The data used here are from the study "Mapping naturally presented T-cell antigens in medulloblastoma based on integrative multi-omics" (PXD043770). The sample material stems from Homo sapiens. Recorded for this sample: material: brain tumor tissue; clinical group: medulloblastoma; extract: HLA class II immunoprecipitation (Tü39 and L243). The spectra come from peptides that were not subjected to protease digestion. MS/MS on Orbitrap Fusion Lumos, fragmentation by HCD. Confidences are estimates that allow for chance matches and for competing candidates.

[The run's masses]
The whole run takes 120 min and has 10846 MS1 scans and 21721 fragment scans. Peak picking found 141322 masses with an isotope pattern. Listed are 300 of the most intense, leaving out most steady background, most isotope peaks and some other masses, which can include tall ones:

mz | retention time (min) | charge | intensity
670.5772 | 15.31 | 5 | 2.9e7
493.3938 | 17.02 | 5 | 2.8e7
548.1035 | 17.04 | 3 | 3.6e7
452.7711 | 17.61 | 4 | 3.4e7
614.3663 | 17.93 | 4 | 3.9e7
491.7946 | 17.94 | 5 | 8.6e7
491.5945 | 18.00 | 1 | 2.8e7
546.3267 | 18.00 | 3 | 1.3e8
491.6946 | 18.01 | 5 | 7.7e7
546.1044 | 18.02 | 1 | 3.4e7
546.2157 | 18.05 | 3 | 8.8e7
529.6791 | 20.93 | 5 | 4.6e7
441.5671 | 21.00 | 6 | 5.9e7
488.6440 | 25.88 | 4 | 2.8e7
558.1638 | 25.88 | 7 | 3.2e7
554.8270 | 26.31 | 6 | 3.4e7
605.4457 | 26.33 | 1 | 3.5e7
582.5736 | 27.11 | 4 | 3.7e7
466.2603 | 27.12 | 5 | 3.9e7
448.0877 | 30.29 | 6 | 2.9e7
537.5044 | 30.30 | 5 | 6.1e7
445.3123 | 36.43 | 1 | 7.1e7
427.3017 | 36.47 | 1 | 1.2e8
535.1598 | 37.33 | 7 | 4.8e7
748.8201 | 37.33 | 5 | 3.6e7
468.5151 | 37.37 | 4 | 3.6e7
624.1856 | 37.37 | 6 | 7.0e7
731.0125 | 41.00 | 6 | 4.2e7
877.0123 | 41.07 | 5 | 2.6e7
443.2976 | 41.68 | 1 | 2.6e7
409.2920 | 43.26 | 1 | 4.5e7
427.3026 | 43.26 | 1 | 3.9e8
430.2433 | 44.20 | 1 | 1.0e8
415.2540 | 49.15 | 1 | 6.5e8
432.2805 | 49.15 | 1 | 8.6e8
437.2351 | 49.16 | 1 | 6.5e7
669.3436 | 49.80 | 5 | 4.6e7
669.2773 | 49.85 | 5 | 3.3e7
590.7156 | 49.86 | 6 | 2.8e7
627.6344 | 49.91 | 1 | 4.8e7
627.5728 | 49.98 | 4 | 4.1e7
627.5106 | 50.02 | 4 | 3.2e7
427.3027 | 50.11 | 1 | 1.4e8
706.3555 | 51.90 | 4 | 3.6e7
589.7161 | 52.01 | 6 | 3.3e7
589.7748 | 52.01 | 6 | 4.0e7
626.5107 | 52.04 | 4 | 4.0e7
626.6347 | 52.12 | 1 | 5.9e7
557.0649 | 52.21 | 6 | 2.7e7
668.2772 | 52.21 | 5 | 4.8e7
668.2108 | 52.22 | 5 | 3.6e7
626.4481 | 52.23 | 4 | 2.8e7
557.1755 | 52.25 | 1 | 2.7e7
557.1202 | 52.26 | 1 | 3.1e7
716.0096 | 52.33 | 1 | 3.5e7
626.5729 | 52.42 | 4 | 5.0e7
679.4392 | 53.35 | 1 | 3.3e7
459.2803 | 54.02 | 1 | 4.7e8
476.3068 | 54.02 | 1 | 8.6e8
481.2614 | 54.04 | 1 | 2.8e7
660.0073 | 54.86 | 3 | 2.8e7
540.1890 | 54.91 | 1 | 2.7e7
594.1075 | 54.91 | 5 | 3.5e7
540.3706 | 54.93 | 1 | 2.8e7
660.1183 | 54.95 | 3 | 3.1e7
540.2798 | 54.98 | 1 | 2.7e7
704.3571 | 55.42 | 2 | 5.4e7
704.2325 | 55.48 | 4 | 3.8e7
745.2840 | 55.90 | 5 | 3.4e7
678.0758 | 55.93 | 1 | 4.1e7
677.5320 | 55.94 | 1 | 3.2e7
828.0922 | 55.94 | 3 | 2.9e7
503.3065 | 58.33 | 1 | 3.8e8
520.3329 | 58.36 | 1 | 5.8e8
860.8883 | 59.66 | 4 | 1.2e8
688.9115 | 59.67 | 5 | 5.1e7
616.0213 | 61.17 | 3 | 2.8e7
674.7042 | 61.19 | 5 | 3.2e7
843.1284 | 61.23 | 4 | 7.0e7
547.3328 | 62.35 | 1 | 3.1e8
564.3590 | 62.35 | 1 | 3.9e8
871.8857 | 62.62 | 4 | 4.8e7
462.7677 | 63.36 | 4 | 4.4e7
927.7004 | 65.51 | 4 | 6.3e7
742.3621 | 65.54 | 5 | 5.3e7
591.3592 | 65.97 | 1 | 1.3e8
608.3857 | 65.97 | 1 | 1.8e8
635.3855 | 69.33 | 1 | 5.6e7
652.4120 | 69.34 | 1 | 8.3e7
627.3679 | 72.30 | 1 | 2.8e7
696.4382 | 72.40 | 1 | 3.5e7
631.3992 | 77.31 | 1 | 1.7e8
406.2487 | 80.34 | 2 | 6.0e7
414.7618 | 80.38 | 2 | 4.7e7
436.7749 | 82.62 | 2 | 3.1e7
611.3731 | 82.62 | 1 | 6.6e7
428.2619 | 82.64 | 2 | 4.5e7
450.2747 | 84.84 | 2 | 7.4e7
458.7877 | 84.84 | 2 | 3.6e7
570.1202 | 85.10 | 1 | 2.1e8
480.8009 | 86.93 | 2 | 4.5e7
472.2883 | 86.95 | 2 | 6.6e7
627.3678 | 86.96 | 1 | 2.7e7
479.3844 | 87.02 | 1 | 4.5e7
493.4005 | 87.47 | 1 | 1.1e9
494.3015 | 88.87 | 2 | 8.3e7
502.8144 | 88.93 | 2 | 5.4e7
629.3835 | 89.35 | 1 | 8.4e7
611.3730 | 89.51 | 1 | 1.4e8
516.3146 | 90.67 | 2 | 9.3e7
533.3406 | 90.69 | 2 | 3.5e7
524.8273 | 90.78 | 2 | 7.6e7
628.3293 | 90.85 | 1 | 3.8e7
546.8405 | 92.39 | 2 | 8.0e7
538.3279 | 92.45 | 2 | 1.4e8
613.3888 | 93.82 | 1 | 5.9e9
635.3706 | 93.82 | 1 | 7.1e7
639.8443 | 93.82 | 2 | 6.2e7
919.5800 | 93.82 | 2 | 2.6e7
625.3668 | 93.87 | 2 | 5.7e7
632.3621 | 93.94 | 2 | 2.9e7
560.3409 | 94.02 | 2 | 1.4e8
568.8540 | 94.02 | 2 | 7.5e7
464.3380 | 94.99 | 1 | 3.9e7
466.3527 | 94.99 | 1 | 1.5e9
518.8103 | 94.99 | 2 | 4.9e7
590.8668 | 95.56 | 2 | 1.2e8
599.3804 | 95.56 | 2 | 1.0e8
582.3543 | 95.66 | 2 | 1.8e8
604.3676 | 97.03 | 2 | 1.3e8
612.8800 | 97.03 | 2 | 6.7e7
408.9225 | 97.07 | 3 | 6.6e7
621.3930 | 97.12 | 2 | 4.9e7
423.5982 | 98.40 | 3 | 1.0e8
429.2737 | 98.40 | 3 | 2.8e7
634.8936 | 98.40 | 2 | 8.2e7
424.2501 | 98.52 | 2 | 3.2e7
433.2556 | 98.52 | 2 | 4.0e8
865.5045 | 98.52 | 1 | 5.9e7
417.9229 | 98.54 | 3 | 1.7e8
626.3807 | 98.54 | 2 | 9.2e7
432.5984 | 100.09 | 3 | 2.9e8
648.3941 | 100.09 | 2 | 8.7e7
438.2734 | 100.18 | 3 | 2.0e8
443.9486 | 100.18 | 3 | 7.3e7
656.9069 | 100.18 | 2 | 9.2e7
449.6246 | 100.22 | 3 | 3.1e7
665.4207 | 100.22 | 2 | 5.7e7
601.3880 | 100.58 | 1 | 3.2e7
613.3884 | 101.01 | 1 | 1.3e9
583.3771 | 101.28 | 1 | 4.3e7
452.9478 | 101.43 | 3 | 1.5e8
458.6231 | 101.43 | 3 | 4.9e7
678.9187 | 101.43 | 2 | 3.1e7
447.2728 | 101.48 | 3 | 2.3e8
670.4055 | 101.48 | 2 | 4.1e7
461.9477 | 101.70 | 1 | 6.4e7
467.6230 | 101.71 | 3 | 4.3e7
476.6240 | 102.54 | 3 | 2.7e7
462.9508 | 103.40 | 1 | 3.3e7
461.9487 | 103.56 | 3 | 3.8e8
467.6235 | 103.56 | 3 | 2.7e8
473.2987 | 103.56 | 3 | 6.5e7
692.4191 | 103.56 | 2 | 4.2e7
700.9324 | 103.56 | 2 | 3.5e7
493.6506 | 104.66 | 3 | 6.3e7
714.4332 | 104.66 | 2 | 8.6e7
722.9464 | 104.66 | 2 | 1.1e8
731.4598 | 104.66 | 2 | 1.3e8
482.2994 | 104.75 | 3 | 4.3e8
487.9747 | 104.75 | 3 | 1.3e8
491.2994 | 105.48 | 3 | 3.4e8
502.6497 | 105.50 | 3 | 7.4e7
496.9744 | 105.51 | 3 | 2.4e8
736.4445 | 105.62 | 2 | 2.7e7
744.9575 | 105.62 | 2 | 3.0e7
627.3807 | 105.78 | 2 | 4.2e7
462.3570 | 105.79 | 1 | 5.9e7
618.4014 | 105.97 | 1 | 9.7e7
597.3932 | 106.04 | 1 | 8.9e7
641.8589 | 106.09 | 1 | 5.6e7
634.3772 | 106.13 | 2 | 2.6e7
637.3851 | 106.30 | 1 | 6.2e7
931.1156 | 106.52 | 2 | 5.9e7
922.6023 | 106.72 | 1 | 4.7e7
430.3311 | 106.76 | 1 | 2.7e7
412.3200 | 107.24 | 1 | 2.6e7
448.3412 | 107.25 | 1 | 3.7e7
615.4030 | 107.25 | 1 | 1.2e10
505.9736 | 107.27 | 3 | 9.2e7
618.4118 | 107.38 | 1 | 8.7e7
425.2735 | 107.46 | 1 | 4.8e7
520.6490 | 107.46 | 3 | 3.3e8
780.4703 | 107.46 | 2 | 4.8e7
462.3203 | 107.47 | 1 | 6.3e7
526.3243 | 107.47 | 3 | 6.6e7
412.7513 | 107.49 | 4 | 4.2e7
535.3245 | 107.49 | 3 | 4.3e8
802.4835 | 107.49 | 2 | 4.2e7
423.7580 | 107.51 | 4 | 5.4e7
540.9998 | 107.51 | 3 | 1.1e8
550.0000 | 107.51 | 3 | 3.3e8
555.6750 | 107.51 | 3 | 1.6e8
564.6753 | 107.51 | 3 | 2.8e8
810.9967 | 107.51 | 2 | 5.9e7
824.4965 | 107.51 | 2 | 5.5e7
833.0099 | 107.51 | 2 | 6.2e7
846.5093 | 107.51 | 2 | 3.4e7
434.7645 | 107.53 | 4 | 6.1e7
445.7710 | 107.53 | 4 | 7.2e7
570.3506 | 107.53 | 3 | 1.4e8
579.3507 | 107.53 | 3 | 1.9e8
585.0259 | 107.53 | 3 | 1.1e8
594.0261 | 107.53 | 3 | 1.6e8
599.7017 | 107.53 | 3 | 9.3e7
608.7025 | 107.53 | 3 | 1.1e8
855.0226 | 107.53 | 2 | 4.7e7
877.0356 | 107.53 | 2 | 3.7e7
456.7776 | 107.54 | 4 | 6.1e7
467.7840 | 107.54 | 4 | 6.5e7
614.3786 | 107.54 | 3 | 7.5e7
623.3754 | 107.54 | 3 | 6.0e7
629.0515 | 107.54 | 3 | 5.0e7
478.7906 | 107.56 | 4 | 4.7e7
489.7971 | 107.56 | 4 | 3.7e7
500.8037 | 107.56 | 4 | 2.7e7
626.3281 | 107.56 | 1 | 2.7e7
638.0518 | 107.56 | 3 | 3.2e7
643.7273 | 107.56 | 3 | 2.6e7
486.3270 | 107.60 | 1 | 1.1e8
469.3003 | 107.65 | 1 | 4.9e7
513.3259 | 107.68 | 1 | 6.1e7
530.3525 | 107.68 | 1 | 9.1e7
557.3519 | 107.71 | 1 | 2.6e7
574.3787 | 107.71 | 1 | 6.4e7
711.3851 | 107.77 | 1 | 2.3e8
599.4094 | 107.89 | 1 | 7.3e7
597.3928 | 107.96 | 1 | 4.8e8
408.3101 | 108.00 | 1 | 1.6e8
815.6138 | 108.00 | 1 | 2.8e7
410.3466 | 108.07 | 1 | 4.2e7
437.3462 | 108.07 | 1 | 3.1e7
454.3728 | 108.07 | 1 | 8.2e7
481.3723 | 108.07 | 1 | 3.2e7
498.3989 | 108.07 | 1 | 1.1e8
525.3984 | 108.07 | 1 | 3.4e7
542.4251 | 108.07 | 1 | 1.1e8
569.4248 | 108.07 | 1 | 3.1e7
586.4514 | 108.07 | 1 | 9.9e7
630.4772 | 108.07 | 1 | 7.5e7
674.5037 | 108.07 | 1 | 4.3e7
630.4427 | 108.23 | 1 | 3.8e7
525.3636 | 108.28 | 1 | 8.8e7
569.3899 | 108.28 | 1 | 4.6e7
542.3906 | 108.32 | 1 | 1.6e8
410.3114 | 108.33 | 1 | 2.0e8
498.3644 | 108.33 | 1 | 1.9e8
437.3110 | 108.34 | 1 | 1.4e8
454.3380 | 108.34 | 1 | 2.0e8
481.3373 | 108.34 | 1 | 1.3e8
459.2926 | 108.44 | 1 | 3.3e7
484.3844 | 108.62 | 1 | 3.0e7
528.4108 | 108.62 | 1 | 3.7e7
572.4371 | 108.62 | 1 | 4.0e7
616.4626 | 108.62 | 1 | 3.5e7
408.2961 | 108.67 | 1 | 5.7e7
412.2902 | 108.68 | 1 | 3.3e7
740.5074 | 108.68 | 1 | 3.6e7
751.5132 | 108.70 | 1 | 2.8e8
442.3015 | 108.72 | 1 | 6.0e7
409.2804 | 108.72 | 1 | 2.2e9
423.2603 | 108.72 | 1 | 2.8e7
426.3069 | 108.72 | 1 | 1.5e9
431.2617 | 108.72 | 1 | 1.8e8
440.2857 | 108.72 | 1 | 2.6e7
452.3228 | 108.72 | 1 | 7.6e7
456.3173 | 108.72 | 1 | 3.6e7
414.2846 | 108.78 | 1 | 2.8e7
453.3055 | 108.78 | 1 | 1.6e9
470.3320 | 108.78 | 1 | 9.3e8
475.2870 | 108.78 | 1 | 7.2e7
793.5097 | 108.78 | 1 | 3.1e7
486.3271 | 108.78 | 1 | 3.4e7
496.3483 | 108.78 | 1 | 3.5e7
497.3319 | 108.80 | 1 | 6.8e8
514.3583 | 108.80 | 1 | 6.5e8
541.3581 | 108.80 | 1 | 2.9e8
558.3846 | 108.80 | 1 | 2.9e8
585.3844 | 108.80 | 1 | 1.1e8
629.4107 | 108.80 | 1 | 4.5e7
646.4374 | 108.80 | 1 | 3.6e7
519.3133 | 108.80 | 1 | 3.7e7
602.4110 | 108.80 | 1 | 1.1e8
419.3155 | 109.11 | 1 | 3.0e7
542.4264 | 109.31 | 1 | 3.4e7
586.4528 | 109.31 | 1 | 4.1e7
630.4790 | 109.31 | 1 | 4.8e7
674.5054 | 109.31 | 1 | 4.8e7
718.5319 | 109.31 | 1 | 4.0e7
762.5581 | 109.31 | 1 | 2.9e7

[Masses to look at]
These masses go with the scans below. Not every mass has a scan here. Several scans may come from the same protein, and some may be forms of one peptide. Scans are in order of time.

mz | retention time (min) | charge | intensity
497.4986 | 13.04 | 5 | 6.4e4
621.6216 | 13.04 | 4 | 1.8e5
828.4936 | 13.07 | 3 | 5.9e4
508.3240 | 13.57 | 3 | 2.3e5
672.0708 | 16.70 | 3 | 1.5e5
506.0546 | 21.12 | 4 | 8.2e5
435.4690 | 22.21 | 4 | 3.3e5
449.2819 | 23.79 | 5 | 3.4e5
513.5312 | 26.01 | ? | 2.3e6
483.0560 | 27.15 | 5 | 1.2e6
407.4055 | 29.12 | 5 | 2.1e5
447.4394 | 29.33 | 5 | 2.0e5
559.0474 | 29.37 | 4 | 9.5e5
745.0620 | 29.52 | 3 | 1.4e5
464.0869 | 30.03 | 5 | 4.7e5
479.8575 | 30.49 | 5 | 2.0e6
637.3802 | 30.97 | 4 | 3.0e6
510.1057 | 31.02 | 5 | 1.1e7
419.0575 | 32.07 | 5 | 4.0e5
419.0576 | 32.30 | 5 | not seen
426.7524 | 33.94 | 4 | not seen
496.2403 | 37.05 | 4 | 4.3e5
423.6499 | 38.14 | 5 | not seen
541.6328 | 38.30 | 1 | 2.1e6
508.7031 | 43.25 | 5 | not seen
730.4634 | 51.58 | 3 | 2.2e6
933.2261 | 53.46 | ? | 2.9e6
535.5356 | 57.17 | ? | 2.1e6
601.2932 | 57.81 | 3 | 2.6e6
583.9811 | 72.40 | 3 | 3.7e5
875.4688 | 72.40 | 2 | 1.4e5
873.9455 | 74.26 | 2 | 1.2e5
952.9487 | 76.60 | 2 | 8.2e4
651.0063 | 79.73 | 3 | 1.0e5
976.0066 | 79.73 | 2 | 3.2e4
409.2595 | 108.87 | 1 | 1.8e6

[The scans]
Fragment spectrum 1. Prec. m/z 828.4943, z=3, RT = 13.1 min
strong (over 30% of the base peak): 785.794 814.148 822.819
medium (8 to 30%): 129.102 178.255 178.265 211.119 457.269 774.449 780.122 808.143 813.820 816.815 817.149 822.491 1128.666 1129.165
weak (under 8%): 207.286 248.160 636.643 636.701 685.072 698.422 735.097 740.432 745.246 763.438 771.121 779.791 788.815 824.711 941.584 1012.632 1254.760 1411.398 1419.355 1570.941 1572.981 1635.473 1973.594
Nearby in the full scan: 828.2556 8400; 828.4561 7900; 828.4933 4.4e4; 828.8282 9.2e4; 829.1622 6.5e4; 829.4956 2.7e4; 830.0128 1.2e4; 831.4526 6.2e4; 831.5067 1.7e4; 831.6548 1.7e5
Top hit: ARTKQTARKSTGGKAPRKQLATK, probable
Matched peaks: 129.102 -> y1-H2O | 211.119 -> b2-NH3 | 248.160 -> y2 | 457.269 -> b8++ | 763.438 -> b15-NH3++ | 822.491 -> precursor-H2O+++ | 822.819 -> precursor-NH3+++ | 941.584 -> y8 | 1012.632 -> y9 | 1128.666 -> b10 | 1254.760 -> y12 | 1570.941 -> y15

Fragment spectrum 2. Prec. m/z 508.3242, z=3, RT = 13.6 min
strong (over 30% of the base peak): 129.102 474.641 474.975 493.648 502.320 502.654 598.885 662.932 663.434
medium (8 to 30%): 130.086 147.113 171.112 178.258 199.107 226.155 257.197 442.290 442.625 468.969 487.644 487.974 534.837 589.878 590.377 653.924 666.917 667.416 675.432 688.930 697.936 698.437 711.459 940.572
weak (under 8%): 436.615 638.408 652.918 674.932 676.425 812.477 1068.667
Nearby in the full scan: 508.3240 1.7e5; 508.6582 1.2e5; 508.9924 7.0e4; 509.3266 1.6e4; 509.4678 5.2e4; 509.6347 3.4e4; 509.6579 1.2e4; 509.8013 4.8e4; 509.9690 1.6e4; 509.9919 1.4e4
Top hit: TPKKKKKRFSFK, confident
Matched peaks: 129.102 -> y1-H2O | 130.086 -> y1-NH3 | 147.113 -> y1 | 171.112 -> a2 | 199.107 -> b2 | 442.290 -> y10+++ | 442.625 -> y10+++ M+1 | 474.641 -> y11+++ | 474.975 -> y11+++ M+1 | 502.320 -> precursor-H2O+++ | 502.654 -> precursor-NH3+++ | 534.837 -> y8++ | 589.878 -> y9-H2O++ | 590.377 -> y9-NH3++ | 598.885 -> y9++ | 653.924 -> y10-H2O++ | 662.932 -> y10++ | 663.434 -> y10++ M+1 | 688.930 -> b11++ | 711.459 -> y11++ | 812.477 -> y6 | 940.572 -> y7 | 1068.667 -> y8

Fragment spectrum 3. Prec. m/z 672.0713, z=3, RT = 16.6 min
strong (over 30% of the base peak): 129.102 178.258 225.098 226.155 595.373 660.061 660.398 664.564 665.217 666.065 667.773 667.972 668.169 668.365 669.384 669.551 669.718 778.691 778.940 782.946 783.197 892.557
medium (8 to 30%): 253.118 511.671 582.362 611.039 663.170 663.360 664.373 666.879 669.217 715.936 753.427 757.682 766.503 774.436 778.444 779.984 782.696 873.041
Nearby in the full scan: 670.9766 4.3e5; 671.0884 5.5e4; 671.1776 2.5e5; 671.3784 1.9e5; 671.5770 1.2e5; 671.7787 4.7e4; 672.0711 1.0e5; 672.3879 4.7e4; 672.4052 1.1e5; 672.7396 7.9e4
Top hit: ETPKKKKKRFSFKKSF, probable
Matched peaks: 253.118 -> y2 | 595.373 -> y14+++ | 666.065 -> precursor-H2O+++ | 715.936 -> y11++ | 779.984 -> y12++ | 873.041 -> b14-NH3++ | 892.557 -> y14++

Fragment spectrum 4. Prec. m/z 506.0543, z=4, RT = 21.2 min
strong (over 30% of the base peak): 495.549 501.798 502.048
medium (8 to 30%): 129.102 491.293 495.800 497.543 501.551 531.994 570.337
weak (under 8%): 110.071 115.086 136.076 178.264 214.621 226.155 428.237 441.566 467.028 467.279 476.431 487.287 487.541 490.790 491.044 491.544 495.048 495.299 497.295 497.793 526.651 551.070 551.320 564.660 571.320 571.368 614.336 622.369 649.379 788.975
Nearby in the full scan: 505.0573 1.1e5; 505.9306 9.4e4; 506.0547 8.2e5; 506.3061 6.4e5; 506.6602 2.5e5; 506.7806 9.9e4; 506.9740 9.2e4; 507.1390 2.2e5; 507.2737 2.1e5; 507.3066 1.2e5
Top hit: RRDAPAGRKVGLIAARRTG, possible
Matched peaks: 214.621 -> b3++ | 428.237 -> b3 | 467.028 -> y18++++ | 467.279 -> y18++++ M+1 | 501.551 -> precursor-H2O++++ | 501.798 -> precursor-NH3++++ | 502.048 -> precursor-NH3++++ M+1 | 531.994 -> y16+++ | 570.337 -> y17+++ | 571.368 -> y11++ | 614.336 -> y6-NH3 | 622.369 -> y18+++ | 788.975 -> y16-NH3++

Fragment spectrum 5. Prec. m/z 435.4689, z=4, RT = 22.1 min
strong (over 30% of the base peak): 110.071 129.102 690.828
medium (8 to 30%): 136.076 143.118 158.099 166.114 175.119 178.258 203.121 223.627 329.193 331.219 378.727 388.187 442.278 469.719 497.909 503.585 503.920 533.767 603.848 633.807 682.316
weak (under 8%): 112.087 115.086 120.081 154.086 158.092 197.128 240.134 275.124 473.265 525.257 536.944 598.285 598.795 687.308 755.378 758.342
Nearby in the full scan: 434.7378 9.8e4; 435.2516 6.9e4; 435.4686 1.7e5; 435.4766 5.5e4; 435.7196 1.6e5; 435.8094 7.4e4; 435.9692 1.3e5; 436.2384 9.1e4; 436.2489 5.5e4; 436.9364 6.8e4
Top hit: MVKNAEKYAEEDRR, confident
Matched peaks: 112.087 -> imm. R-NH3 | 136.076 -> imm. Y | 158.092 -> y1-NH3 | 166.114 -> y2++ | 175.119 -> y1 | 203.121 -> a2 | 223.627 -> y3++ | 331.219 -> y2 | 388.187 -> y6++ | 469.719 -> y7++ | 503.585 -> y12+++ | 503.920 -> y12+++ M+1 | 525.257 -> y8-NH3++ | 533.767 -> y8++ | 598.285 -> y9++ | 633.807 -> y10++ | 682.316 -> y11-NH3++ | 687.308 -> y5-NH3 | 690.828 -> y11++ | 758.342 -> y6-NH3

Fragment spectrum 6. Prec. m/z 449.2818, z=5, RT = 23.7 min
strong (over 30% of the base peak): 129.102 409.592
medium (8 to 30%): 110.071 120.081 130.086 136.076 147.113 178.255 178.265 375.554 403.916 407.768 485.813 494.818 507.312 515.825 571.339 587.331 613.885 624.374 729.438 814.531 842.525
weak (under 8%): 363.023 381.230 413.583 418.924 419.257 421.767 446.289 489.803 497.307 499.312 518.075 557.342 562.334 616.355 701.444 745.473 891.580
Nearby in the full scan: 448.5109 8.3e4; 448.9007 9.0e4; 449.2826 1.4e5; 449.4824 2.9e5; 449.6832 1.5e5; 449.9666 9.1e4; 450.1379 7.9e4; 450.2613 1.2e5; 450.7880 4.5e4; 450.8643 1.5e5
Top hit: MKARRNKKQIPSFRKLIK, probable
Matched peaks: 120.081 -> imm. F | 129.102 -> y1-H2O | 130.086 -> y1-NH3 | 147.113 -> y1 | 381.230 -> b9+++ | 418.924 -> b10+++ | 419.257 -> b10+++ M+1 | 446.289 -> y7++ | 485.813 -> y8-H2O++ | 494.818 -> y8++ | 507.312 -> b8++ | 562.334 -> b9-H2O++ | 571.339 -> b9++ | 616.355 -> PSFRK internal | 729.438 -> PSFRKL internal | 891.580 -> y7

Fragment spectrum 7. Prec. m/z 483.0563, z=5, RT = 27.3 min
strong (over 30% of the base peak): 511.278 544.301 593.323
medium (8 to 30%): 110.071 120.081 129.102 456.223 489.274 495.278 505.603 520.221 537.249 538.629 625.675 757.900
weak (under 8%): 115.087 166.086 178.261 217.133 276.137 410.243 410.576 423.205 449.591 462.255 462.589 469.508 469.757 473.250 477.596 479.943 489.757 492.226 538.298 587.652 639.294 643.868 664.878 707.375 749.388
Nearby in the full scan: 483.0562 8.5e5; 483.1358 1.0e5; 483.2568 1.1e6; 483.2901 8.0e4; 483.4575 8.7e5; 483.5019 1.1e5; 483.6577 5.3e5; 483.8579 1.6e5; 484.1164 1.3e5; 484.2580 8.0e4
Top hit: M[Oxidation]KFNPFVTSDRSKNRKRHF, confident
Matched peaks: 110.071 -> imm. H | 120.081 -> imm. F | 166.086 -> y1 | 276.137 -> b2 | 410.243 -> y9+++ | 410.576 -> y9+++ M+1 | 423.205 -> b3 | 473.250 -> b4-CH4SO | 477.596 -> y11+++ | 511.278 -> y12+++ | 520.221 -> b4-NH3 | 537.249 -> b4 | 544.301 -> y13+++ | 593.323 -> y14+++ | 625.675 -> y15+++ | 707.375 -> y11-NH3++ | 757.900 -> y12-NH3++

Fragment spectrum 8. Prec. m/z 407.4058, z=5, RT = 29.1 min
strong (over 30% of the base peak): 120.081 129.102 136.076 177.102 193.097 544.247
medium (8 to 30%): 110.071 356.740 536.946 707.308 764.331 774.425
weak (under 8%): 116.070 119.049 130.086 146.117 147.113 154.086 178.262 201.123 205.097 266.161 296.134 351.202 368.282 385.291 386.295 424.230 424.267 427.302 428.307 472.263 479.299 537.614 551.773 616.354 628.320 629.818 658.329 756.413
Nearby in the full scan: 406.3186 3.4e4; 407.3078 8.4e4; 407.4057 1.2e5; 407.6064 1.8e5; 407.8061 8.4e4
Top hit: GFGYGGRASDYKSAHKGFK, probable
Matched peaks: 110.071 -> imm. H | 120.081 -> imm. F | 129.102 -> y1-H2O | 130.086 -> y1-NH3 | 136.076 -> imm. Y | 147.113 -> y1 | 177.102 -> a2 | 205.097 -> b2 | 266.161 -> HK internal | 296.134 -> SAH internal | 351.202 -> y3 | 424.230 -> KSAH internal | 479.299 -> y4 | 536.946 -> y15+++ | 616.354 -> y5 | 756.413 -> y7-H2O | 774.425 -> y7

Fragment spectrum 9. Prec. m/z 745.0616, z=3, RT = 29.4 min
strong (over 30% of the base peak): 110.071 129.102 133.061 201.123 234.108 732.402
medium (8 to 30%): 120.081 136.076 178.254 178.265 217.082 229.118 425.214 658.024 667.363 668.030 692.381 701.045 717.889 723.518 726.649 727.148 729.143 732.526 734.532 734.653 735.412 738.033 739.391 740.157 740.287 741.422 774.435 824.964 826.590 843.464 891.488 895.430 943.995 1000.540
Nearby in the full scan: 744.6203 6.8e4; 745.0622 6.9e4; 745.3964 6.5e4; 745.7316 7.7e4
Top hit: DLSHGSAQVKGHGKKVADALTN, possible
Matched peaks: 110.071 -> imm. H | 133.061 -> y1 | 201.123 -> a2 | 217.082 -> y2-NH3 | 229.118 -> b2 | 234.108 -> y2 | 739.391 -> precursor-NH3+++ | 774.435 -> y15-H2O++ | 895.430 -> b9 | 943.995 -> b19++ | 1000.540 -> b20++

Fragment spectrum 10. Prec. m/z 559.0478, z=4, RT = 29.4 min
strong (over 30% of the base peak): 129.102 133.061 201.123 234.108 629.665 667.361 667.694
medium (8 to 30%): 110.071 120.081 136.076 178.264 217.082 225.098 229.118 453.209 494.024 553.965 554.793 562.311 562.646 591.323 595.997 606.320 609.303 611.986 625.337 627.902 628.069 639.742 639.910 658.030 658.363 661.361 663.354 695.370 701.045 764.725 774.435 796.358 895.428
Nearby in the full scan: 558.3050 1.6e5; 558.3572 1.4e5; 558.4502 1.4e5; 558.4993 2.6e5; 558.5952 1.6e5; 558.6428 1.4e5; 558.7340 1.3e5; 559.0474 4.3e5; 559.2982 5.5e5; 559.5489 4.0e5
Top hit: DLSHGSAQVKGHGKKVADALTN, probable
Matched peaks: 110.071 -> imm. H | 133.061 -> y1 | 201.123 -> a2 | 217.082 -> y2-NH3 | 225.098 -> SH internal | 229.118 -> b2 | 234.108 -> y2 | 453.209 -> b4 | 554.793 -> precursor-NH3++++ | 609.303 -> b12++ | 629.665 -> b19+++ | 661.361 -> y13-NH3++ | 667.361 -> b20+++ | 667.694 -> b20+++ M+1 | 701.045 -> b21+++ | 774.435 -> y15-H2O++ | 796.358 -> b8 | 895.428 -> b9

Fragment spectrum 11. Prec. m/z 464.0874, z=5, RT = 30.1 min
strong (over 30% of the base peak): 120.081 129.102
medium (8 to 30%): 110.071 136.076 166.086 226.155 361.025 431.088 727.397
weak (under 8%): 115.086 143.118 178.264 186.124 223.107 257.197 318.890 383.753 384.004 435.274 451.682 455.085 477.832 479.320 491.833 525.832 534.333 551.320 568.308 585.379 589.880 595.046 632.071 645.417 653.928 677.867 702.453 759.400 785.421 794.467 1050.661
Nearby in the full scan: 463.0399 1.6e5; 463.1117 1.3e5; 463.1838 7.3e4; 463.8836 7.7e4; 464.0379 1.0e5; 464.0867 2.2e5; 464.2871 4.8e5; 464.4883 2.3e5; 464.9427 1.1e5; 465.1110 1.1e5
Top hit: PKKKKKRFSFKKSFKLSGF, probable
Matched peaks: 120.081 -> imm. F | 166.086 -> y1 | 223.107 -> y2 | 226.155 -> b2 | 551.320 -> y5 | 632.071 -> b15+++ | 702.453 -> b11++ | 785.421 -> y7

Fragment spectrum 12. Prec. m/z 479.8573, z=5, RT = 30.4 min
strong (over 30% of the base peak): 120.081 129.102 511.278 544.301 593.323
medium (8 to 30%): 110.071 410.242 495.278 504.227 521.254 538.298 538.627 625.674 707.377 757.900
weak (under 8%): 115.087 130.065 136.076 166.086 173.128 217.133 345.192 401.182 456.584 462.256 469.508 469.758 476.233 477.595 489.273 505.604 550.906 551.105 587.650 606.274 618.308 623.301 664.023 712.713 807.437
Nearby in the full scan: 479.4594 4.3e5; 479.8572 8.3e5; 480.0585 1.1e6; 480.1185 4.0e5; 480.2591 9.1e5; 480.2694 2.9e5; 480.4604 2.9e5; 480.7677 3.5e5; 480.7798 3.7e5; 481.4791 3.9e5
Relative to scan 7, this peptide measures about 15.99 Da lighter. Recurring here: that scan's y1, y9+++, y11+++, y12+++, y13+++, y14+++ and y15+++. Moved by the same mass: scan 7's b4 to 521.254.
Top hit: MKFNPFVTSDRSKNRKRHF, probable
Matched peaks: 110.071 -> imm. H | 120.081 -> imm. F | 166.086 -> y1 | 410.242 -> y9+++ | 477.595 -> y11+++ | 504.227 -> b4-NH3 | 511.278 -> y12+++ | 521.254 -> b4 | 544.301 -> y13+++ | 593.323 -> y14+++ | 618.308 -> b5 | 625.674 -> y15+++ | 707.377 -> y11-NH3++ | 712.713 -> y17+++ | 757.900 -> y12-NH3++ | 807.437 -> y13-NH3++

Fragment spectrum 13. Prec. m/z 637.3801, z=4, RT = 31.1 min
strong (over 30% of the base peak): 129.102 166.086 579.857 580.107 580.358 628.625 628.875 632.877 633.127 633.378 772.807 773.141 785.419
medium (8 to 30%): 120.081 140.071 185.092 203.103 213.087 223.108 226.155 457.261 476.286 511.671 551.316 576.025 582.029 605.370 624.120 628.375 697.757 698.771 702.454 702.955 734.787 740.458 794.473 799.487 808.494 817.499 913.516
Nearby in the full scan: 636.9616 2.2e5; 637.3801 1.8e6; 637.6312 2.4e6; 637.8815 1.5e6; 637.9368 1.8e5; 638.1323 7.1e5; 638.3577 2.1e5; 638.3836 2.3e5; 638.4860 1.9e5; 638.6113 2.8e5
Relative to scan 11, this peptide measures about 230.09 Da heavier. Recurring here: that scan's y1, y2, y5 and y7. Moved by the same mass, divided by the ion's charge: scan 11's b11++ to 817.499 (b13++ here).
Top hit: ETPKKKKKRFSFKKSFKLSGF, probable
Matched peaks: 120.081 -> imm. F | 166.086 -> y1 | 203.103 -> a2 | 213.087 -> b2-H2O | 223.108 -> y2 | 457.261 -> y8++ | 476.286 -> SFKL internal | 551.316 -> y5 | 579.857 -> y19++++ | 580.107 -> y19++++ M+1 | 580.358 -> y19++++ M+2 | 632.877 -> precursor-H2O++++ | 633.127 -> precursor-NH3++++ | 633.378 -> precursor-NH3++++ M+1 | 697.757 -> y17+++ | 740.458 -> y18+++ | 772.807 -> y19+++ | 773.141 -> y19+++ M+1 | 785.419 -> y7 | 794.473 -> b20+++ | 808.494 -> b13-H2O++ | 817.499 -> b13++ | 913.516 -> y8

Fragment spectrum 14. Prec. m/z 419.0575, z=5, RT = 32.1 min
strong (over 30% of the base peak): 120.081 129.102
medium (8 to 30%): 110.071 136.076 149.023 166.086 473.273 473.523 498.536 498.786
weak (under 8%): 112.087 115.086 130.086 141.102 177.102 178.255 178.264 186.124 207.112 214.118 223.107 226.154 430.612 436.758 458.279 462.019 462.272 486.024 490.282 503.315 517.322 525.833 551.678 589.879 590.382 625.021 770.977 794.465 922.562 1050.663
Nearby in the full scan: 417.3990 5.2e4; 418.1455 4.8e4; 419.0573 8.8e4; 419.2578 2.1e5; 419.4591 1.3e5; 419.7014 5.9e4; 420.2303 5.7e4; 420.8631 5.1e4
Against scan 11, this peptide measures about 225.15 Da lighter. Shared peaks include scan 11's y1 and y2. Moved by the same mass, divided by the ion's charge: that scan's b11++ to 589.879 (b9++ here).
Top hit: KKKKRFSFKKSFKLSGF, probable
Matched peaks: 112.087 -> imm. R-NH3 | 120.081 -> imm. F | 129.102 -> b2++ | 166.086 -> y1 | 223.107 -> y2 | 517.322 -> b8-NH3++ | 525.833 -> b8++ | 589.879 -> b9++ | 590.382 -> b9++ M+1 | 770.977 -> b12++ | 1050.663 -> b8

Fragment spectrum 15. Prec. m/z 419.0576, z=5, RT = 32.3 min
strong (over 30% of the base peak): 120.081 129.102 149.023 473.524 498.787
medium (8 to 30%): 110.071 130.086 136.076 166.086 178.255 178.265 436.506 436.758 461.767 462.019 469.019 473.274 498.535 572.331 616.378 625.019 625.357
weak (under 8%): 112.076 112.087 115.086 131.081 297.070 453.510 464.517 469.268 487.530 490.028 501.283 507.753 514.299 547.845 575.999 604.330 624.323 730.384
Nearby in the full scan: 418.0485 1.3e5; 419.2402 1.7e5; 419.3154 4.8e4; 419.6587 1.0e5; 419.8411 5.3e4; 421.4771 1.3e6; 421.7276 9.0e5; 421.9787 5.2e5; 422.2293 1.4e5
Top hit: KKKKRFSFKKSFKLSGF, possible
Matched peaks: 112.087 -> imm. R-NH3 | 120.081 -> imm. F | 129.102 -> b2++ | 166.086 -> y1

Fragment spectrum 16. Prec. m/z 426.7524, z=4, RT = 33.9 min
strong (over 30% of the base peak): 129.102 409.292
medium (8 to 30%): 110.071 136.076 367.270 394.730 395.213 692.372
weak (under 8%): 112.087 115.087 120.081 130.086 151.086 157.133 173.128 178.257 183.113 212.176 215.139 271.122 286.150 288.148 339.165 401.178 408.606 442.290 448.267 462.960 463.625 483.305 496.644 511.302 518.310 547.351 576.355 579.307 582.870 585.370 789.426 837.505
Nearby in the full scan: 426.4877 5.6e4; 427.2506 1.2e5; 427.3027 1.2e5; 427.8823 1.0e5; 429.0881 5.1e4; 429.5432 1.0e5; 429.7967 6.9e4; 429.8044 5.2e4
Top hit: TM[Oxidation]KIKIIAPPERKY, possible
Matched peaks: 112.087 -> imm. R-NH3 | 136.076 -> imm. Y | 395.213 -> y6++ | 448.267 -> y3-H2O | 692.372 -> y5 | 789.426 -> y6

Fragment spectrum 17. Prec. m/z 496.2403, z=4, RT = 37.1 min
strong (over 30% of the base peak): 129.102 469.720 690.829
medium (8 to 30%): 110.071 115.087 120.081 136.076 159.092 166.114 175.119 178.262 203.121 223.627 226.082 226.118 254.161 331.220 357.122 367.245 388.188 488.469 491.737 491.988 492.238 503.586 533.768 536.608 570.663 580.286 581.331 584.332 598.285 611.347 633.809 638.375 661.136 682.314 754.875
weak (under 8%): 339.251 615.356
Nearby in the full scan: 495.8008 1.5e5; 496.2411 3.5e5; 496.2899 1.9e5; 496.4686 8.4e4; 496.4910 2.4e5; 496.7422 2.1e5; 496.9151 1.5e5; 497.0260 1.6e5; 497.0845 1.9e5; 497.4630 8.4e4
Against scan 5, this peptide measures about 243.09 Da heavier. The peaks in common include that scan's y3++, y6++, y7++, y8++, y9++, y10++, y11++ and y12+++.
Top hit: ENMVKNAEKYAEEDRR, confident
Matched peaks: 136.076 -> imm. Y | 166.114 -> y2++ | 175.119 -> y1 | 223.627 -> y3++ | 226.082 -> b2-H2O | 331.220 -> y2 | 357.122 -> b3-H2O | 388.188 -> y6++ | 469.720 -> y7++ | 491.737 -> precursor-H2O++++ | 491.988 -> precursor-NH3++++ | 492.238 -> precursor-NH3++++ M+1 | 503.586 -> y12+++ | 533.768 -> y8++ | 536.608 -> y13+++ | 580.286 -> y14+++ | 598.285 -> y9++ | 633.809 -> y10++ | 682.314 -> y11-NH3++ | 690.829 -> y11++ | 754.875 -> y12++

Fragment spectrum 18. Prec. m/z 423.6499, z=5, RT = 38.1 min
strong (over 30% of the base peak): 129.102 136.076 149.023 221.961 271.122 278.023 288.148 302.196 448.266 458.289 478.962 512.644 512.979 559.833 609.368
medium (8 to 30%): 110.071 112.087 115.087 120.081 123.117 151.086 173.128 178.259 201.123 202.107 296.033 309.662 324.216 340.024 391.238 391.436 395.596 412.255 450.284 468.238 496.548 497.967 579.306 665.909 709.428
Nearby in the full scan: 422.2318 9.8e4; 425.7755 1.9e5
Top hit: MRYKTSLVMRKRLRLY, probable
Matched peaks: 112.087 -> imm. R-NH3 | 136.076 -> imm. Y | 271.122 -> b2-NH3 | 288.148 -> b2 | 412.255 -> y9+++ | 448.266 -> RYK internal | 478.962 -> y11+++ | 512.644 -> y12+++ | 512.979 -> y12+++ M+1 | 559.833 -> y8-NH3++ | 579.306 -> b4 | 609.368 -> y9-NH3++ | 665.909 -> y10-NH3++ | 709.428 -> y11-NH3++

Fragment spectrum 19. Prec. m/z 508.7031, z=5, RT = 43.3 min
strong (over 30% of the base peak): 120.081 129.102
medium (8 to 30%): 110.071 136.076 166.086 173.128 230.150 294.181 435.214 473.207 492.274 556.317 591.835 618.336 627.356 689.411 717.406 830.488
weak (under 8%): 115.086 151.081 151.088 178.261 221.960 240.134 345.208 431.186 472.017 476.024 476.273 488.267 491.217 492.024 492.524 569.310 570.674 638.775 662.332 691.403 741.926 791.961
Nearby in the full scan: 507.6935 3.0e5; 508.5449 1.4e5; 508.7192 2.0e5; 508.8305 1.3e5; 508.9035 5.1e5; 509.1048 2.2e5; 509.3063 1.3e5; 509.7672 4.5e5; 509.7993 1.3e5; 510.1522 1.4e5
Top hit: TVRFNVLKVTKAAGTKKQFQKF, confident
Matched peaks: 120.081 -> imm. F | 166.086 -> y1 | 173.128 -> a2 | 294.181 -> y2 | 556.317 -> y9++ | 569.310 -> y4 | 570.674 -> y15+++ | 591.835 -> y10++ | 618.336 -> b5 | 627.356 -> y11++ | 689.411 -> a6 | 691.403 -> y12++ | 717.406 -> b6 | 741.926 -> y13++ | 830.488 -> b7

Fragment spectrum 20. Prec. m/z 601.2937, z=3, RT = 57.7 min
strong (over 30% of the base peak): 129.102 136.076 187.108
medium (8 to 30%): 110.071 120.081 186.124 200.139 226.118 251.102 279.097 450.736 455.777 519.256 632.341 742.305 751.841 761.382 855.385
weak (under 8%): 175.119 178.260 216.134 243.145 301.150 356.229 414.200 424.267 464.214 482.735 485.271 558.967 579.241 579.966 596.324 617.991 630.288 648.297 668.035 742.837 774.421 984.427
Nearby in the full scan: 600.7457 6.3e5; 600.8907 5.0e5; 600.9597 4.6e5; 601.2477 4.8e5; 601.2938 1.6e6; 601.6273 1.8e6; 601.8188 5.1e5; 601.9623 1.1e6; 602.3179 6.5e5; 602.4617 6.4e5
Top hit: YDGKDYIEFNKEIPA, confident
Matched peaks: 120.081 -> imm. F | 136.076 -> imm. Y | 186.124 -> GK internal | 187.108 -> y2 | 243.145 -> NK internal | 251.102 -> a2 | 279.097 -> b2 | 301.150 -> DGK internal | 464.214 -> b4 | 485.271 -> NKEI internal | 519.256 -> EFNK internal | 579.241 -> b5 | 742.305 -> b6 | 742.837 -> b12-H2O++ | 751.841 -> b12++ | 855.385 -> b7 | 984.427 -> b8

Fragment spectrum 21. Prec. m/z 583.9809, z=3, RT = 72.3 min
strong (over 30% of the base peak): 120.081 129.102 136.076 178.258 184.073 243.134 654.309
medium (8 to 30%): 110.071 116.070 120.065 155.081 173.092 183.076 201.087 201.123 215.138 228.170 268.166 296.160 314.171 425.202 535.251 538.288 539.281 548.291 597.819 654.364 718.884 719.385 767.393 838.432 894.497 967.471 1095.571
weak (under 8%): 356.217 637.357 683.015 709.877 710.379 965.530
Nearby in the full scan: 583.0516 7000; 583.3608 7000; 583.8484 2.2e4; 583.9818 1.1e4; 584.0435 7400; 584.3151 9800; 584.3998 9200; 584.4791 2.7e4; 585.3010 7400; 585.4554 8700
Top hit: EALELVKEAIDKAGYT, confident
Matched peaks: 120.065 -> y1 | 136.076 -> imm. Y | 173.092 -> a2 | 183.076 -> b2-H2O | 201.087 -> b2 | 215.138 -> LE-CO internal | 228.170 -> VK internal | 243.134 -> LE internal | 296.160 -> b3-H2O | 314.171 -> b3 | 356.217 -> LEL internal | 425.202 -> b4-H2O | 538.288 -> b5-H2O | 539.281 -> y5 | 548.291 -> y10++ | 597.819 -> y11++ | 637.357 -> b6-H2O | 654.309 -> y6 | 654.364 -> y12++ | 709.877 -> y13-H2O++ | 710.379 -> y13-H2O++ M+1 | 718.884 -> y13++ | 719.385 -> y13++ M+1 | 767.393 -> y7 | 838.432 -> y8 | 894.497 -> b8-H2O | 965.530 -> b9-H2O | 967.471 -> y9 | 1095.571 -> y10

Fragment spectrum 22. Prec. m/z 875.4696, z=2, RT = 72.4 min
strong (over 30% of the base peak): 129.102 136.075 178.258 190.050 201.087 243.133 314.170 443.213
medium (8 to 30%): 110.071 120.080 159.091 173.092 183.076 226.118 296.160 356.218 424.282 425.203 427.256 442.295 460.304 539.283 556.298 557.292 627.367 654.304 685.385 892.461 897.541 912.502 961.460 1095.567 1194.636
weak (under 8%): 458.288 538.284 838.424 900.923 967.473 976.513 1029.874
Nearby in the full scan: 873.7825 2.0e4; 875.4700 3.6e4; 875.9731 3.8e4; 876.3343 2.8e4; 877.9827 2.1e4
Same neutral mass as scan 21, at another charge and at about the same time. Recurring here: that scan's b2, b3, y5, y6, y8, y9 and y10.
Top hit: EALELVKEAIDKAGYT, confident
Matched peaks: 136.075 -> imm. Y | 173.092 -> a2 | 183.076 -> b2-H2O | 201.087 -> b2 | 243.133 -> LE internal | 296.160 -> b3-H2O | 314.170 -> b3 | 356.218 -> LEL internal | 425.203 -> b4-H2O | 427.256 -> ALEL internal | 443.213 -> b4 | 538.284 -> b5-H2O | 539.283 -> y5 | 556.298 -> b5 | 654.304 -> y6 | 838.424 -> y8 | 912.502 -> b8 | 967.473 -> y9 | 1095.567 -> y10 | 1194.636 -> y11

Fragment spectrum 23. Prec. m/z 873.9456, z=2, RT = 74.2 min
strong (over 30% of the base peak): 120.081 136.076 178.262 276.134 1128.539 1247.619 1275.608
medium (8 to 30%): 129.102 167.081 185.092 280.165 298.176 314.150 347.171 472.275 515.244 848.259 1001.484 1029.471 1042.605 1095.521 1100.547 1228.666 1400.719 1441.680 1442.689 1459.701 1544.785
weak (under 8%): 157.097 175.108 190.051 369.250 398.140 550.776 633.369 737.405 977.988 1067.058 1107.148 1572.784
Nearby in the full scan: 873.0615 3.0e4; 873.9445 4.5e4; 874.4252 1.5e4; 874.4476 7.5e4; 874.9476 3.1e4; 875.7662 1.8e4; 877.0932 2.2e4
Top hit: AGFAGDDAPRAVFPSIVG, confident
Matched peaks: 120.081 -> imm. F | 157.097 -> y2-H2O | 167.081 -> PS-H2O internal | 175.108 -> y2 | 185.092 -> PS internal | 276.134 -> b3 | 280.165 -> PSI-H2O internal | 298.176 -> PSI internal | 347.171 -> b4 | 472.275 -> y5 | 515.244 -> b11++ | 1001.484 -> a11 | 1029.471 -> b11 | 1042.605 -> y10 | 1100.547 -> a12 | 1128.539 -> b12 | 1228.666 -> y12 | 1247.619 -> a13 | 1275.608 -> b13 | 1400.719 -> y14 | 1441.680 -> b15-H2O | 1442.689 -> b15-H2O M+1 | 1459.701 -> b15 | 1544.785 -> a16 | 1572.784 -> b16

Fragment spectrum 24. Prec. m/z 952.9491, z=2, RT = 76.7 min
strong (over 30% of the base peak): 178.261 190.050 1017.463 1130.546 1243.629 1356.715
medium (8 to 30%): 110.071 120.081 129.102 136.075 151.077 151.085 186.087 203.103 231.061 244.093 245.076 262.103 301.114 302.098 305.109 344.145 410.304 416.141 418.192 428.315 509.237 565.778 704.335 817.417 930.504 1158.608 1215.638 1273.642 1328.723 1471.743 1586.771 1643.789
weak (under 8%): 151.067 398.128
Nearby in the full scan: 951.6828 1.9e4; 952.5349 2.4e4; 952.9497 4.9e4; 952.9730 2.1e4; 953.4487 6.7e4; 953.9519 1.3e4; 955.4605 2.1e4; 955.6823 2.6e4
Top hit: SPEPRSFTDLLLDDGQD, probable
Matched peaks: 120.081 -> imm. F | 186.087 -> GQ internal | 231.061 -> DD internal | 244.093 -> y2-H2O | 245.076 -> y2-NH3 | 262.103 -> y2 | 301.114 -> y3-H2O | 302.098 -> y3-NH3 | 344.145 -> LDD internal | 416.141 -> y4-H2O | 509.237 -> b9++ | 565.778 -> b10++ | 704.335 -> PRSFTD internal | 1017.463 -> b9 | 1130.546 -> b10 | 1215.638 -> a11 | 1243.629 -> b11 | 1328.723 -> a12 | 1356.715 -> b12 | 1471.743 -> b13 | 1586.771 -> b14 | 1643.789 -> b15

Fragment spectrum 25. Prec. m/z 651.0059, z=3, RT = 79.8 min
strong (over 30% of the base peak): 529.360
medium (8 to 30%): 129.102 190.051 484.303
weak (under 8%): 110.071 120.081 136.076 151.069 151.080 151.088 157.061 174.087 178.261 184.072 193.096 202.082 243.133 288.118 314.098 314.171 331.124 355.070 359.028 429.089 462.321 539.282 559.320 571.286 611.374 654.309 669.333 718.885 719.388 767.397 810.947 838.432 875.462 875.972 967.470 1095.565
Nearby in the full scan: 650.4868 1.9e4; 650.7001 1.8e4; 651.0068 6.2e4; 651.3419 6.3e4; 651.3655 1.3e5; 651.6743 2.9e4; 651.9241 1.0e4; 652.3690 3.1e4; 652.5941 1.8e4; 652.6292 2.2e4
Compared with scan 22, the neutral mass is about 201.07 Da heavier. Recurring here: scan 22's y5, y6, y8, y9 and y10.
Top hit: NSEALELVKEAIDKAGYT, confident
Matched peaks: 136.076 -> imm. Y | 174.087 -> a2 | 184.072 -> b2-H2O | 202.082 -> b2 | 314.098 -> b3-NH3 | 331.124 -> b3 | 539.282 -> y5 | 654.309 -> y6 | 718.885 -> y13++ | 719.388 -> y13++ M+1 | 767.397 -> y7 | 810.947 -> y15++ | 838.432 -> y8 | 875.462 -> y16++ | 875.972 -> y16++ M+1 | 967.470 -> y9 | 1095.565 -> y10

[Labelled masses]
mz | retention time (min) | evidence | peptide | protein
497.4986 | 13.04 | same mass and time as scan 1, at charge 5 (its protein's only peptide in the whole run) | ARTKQTARKSTGGKAPRKQLATK | H3-3A (or a close relative) (rests on one peptide)
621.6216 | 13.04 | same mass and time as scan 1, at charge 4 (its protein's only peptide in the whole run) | ARTKQTARKSTGGKAPRKQLATK | H3-3A (or a close relative) (rests on one peptide)
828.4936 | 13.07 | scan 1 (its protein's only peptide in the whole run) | ARTKQTARKSTGGKAPRKQLATK | H3-3A (or a close relative) (rests on one peptide)
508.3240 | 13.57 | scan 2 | TPKKKKKRFSFK | MARCKS
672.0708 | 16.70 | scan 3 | ETPKKKKKRFSFKKSF | MARCKS
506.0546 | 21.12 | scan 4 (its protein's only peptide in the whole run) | RRDAPAGRKVGLIAARRTG (uncertain) | RPL8, if the peptide is right (rests on one peptide)
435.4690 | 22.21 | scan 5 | MVKNAEKYAEEDRR | HSPA9
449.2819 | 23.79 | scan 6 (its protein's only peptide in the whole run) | MKARRNKKQIPSFRKLIK | NOC3L (rests on one peptide)
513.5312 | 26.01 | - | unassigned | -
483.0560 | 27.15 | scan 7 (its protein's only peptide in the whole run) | M[Oxidation]KFNPFVTSDRSKNRKRHF | RPL26L1 (or a close relative) (rests on one peptide)
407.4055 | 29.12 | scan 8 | GFGYGGRASDYKSAHKGFK | MBP
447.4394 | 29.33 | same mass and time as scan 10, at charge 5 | DLSHGSAQVKGHGKKVADALTN | HBA1 (or a close relative)
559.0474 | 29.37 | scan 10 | DLSHGSAQVKGHGKKVADALTN | HBA1 (or a close relative)
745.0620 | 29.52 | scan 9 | DLSHGSAQVKGHGKKVADALTN (uncertain) | HBA1 (or a close relative), if the peptide is right
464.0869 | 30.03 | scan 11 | PKKKKKRFSFKKSFKLSGF | MARCKS
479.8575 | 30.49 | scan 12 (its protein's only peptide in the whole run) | MKFNPFVTSDRSKNRKRHF | RPL26L1 (or a close relative) (rests on one peptide)
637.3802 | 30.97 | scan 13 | ETPKKKKKRFSFKKSFKLSGF | MARCKS
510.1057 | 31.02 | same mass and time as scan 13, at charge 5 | ETPKKKKKRFSFKKSFKLSGF | MARCKS
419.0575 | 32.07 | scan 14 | KKKKRFSFKKSFKLSGF | MARCKS
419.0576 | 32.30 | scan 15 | KKKKRFSFKKSFKLSGF (uncertain) | MARCKS, if the peptide is right
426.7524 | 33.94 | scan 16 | TM[Oxidation]KIKIIAPPERKY (uncertain) | ACTG1 (or a close relative), if the peptide is right
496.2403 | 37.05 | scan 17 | ENMVKNAEKYAEEDRR | HSPA9
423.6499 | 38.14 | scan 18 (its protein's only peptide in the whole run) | MRYKTSLVMRKRLRLY | ZIC4 (rests on one peptide)
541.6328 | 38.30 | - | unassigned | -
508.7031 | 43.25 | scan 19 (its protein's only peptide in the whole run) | TVRFNVLKVTKAAGTKKQFQKF | RPS11 (rests on one peptide)
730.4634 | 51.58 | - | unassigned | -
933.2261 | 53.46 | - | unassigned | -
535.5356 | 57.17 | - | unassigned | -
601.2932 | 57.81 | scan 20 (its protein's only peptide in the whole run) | YDGKDYIEFNKEIPA | AZGP1 (rests on one peptide)
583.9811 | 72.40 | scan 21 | EALELVKEAIDKAGYT | ENO2
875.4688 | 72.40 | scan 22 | EALELVKEAIDKAGYT | ENO2
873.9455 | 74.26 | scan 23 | AGFAGDDAPRAVFPSIVG | ACTG1 (or a close relative)
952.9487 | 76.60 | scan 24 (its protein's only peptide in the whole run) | SPEPRSFTDLLLDDGQD | PLXDC2 (rests on one peptide)
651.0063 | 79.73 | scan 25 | NSEALELVKEAIDKAGYT | ENO2
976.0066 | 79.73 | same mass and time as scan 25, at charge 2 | NSEALELVKEAIDKAGYT | ENO2
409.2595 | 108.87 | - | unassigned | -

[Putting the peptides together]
- Scans 2, 3, 11, 13 and 14: 5 peptides of Myristoylated alanine-rich C-kinase substrate (MARCKS, P29966). These scans cover residues 149-169 of its 332 residues. Scan 15 may belong here too.
- Scans 5 and 17: 2 peptides of Stress-70 protein, mitochondrial (HSPA9, P38646). These scans cover residues 559-574 of its 679 residues.
- Scans 21, 22 and 25: 2 peptides of Gamma-enolase (ENO2, P09104). These scans cover residues 220-237 of its 434 residues.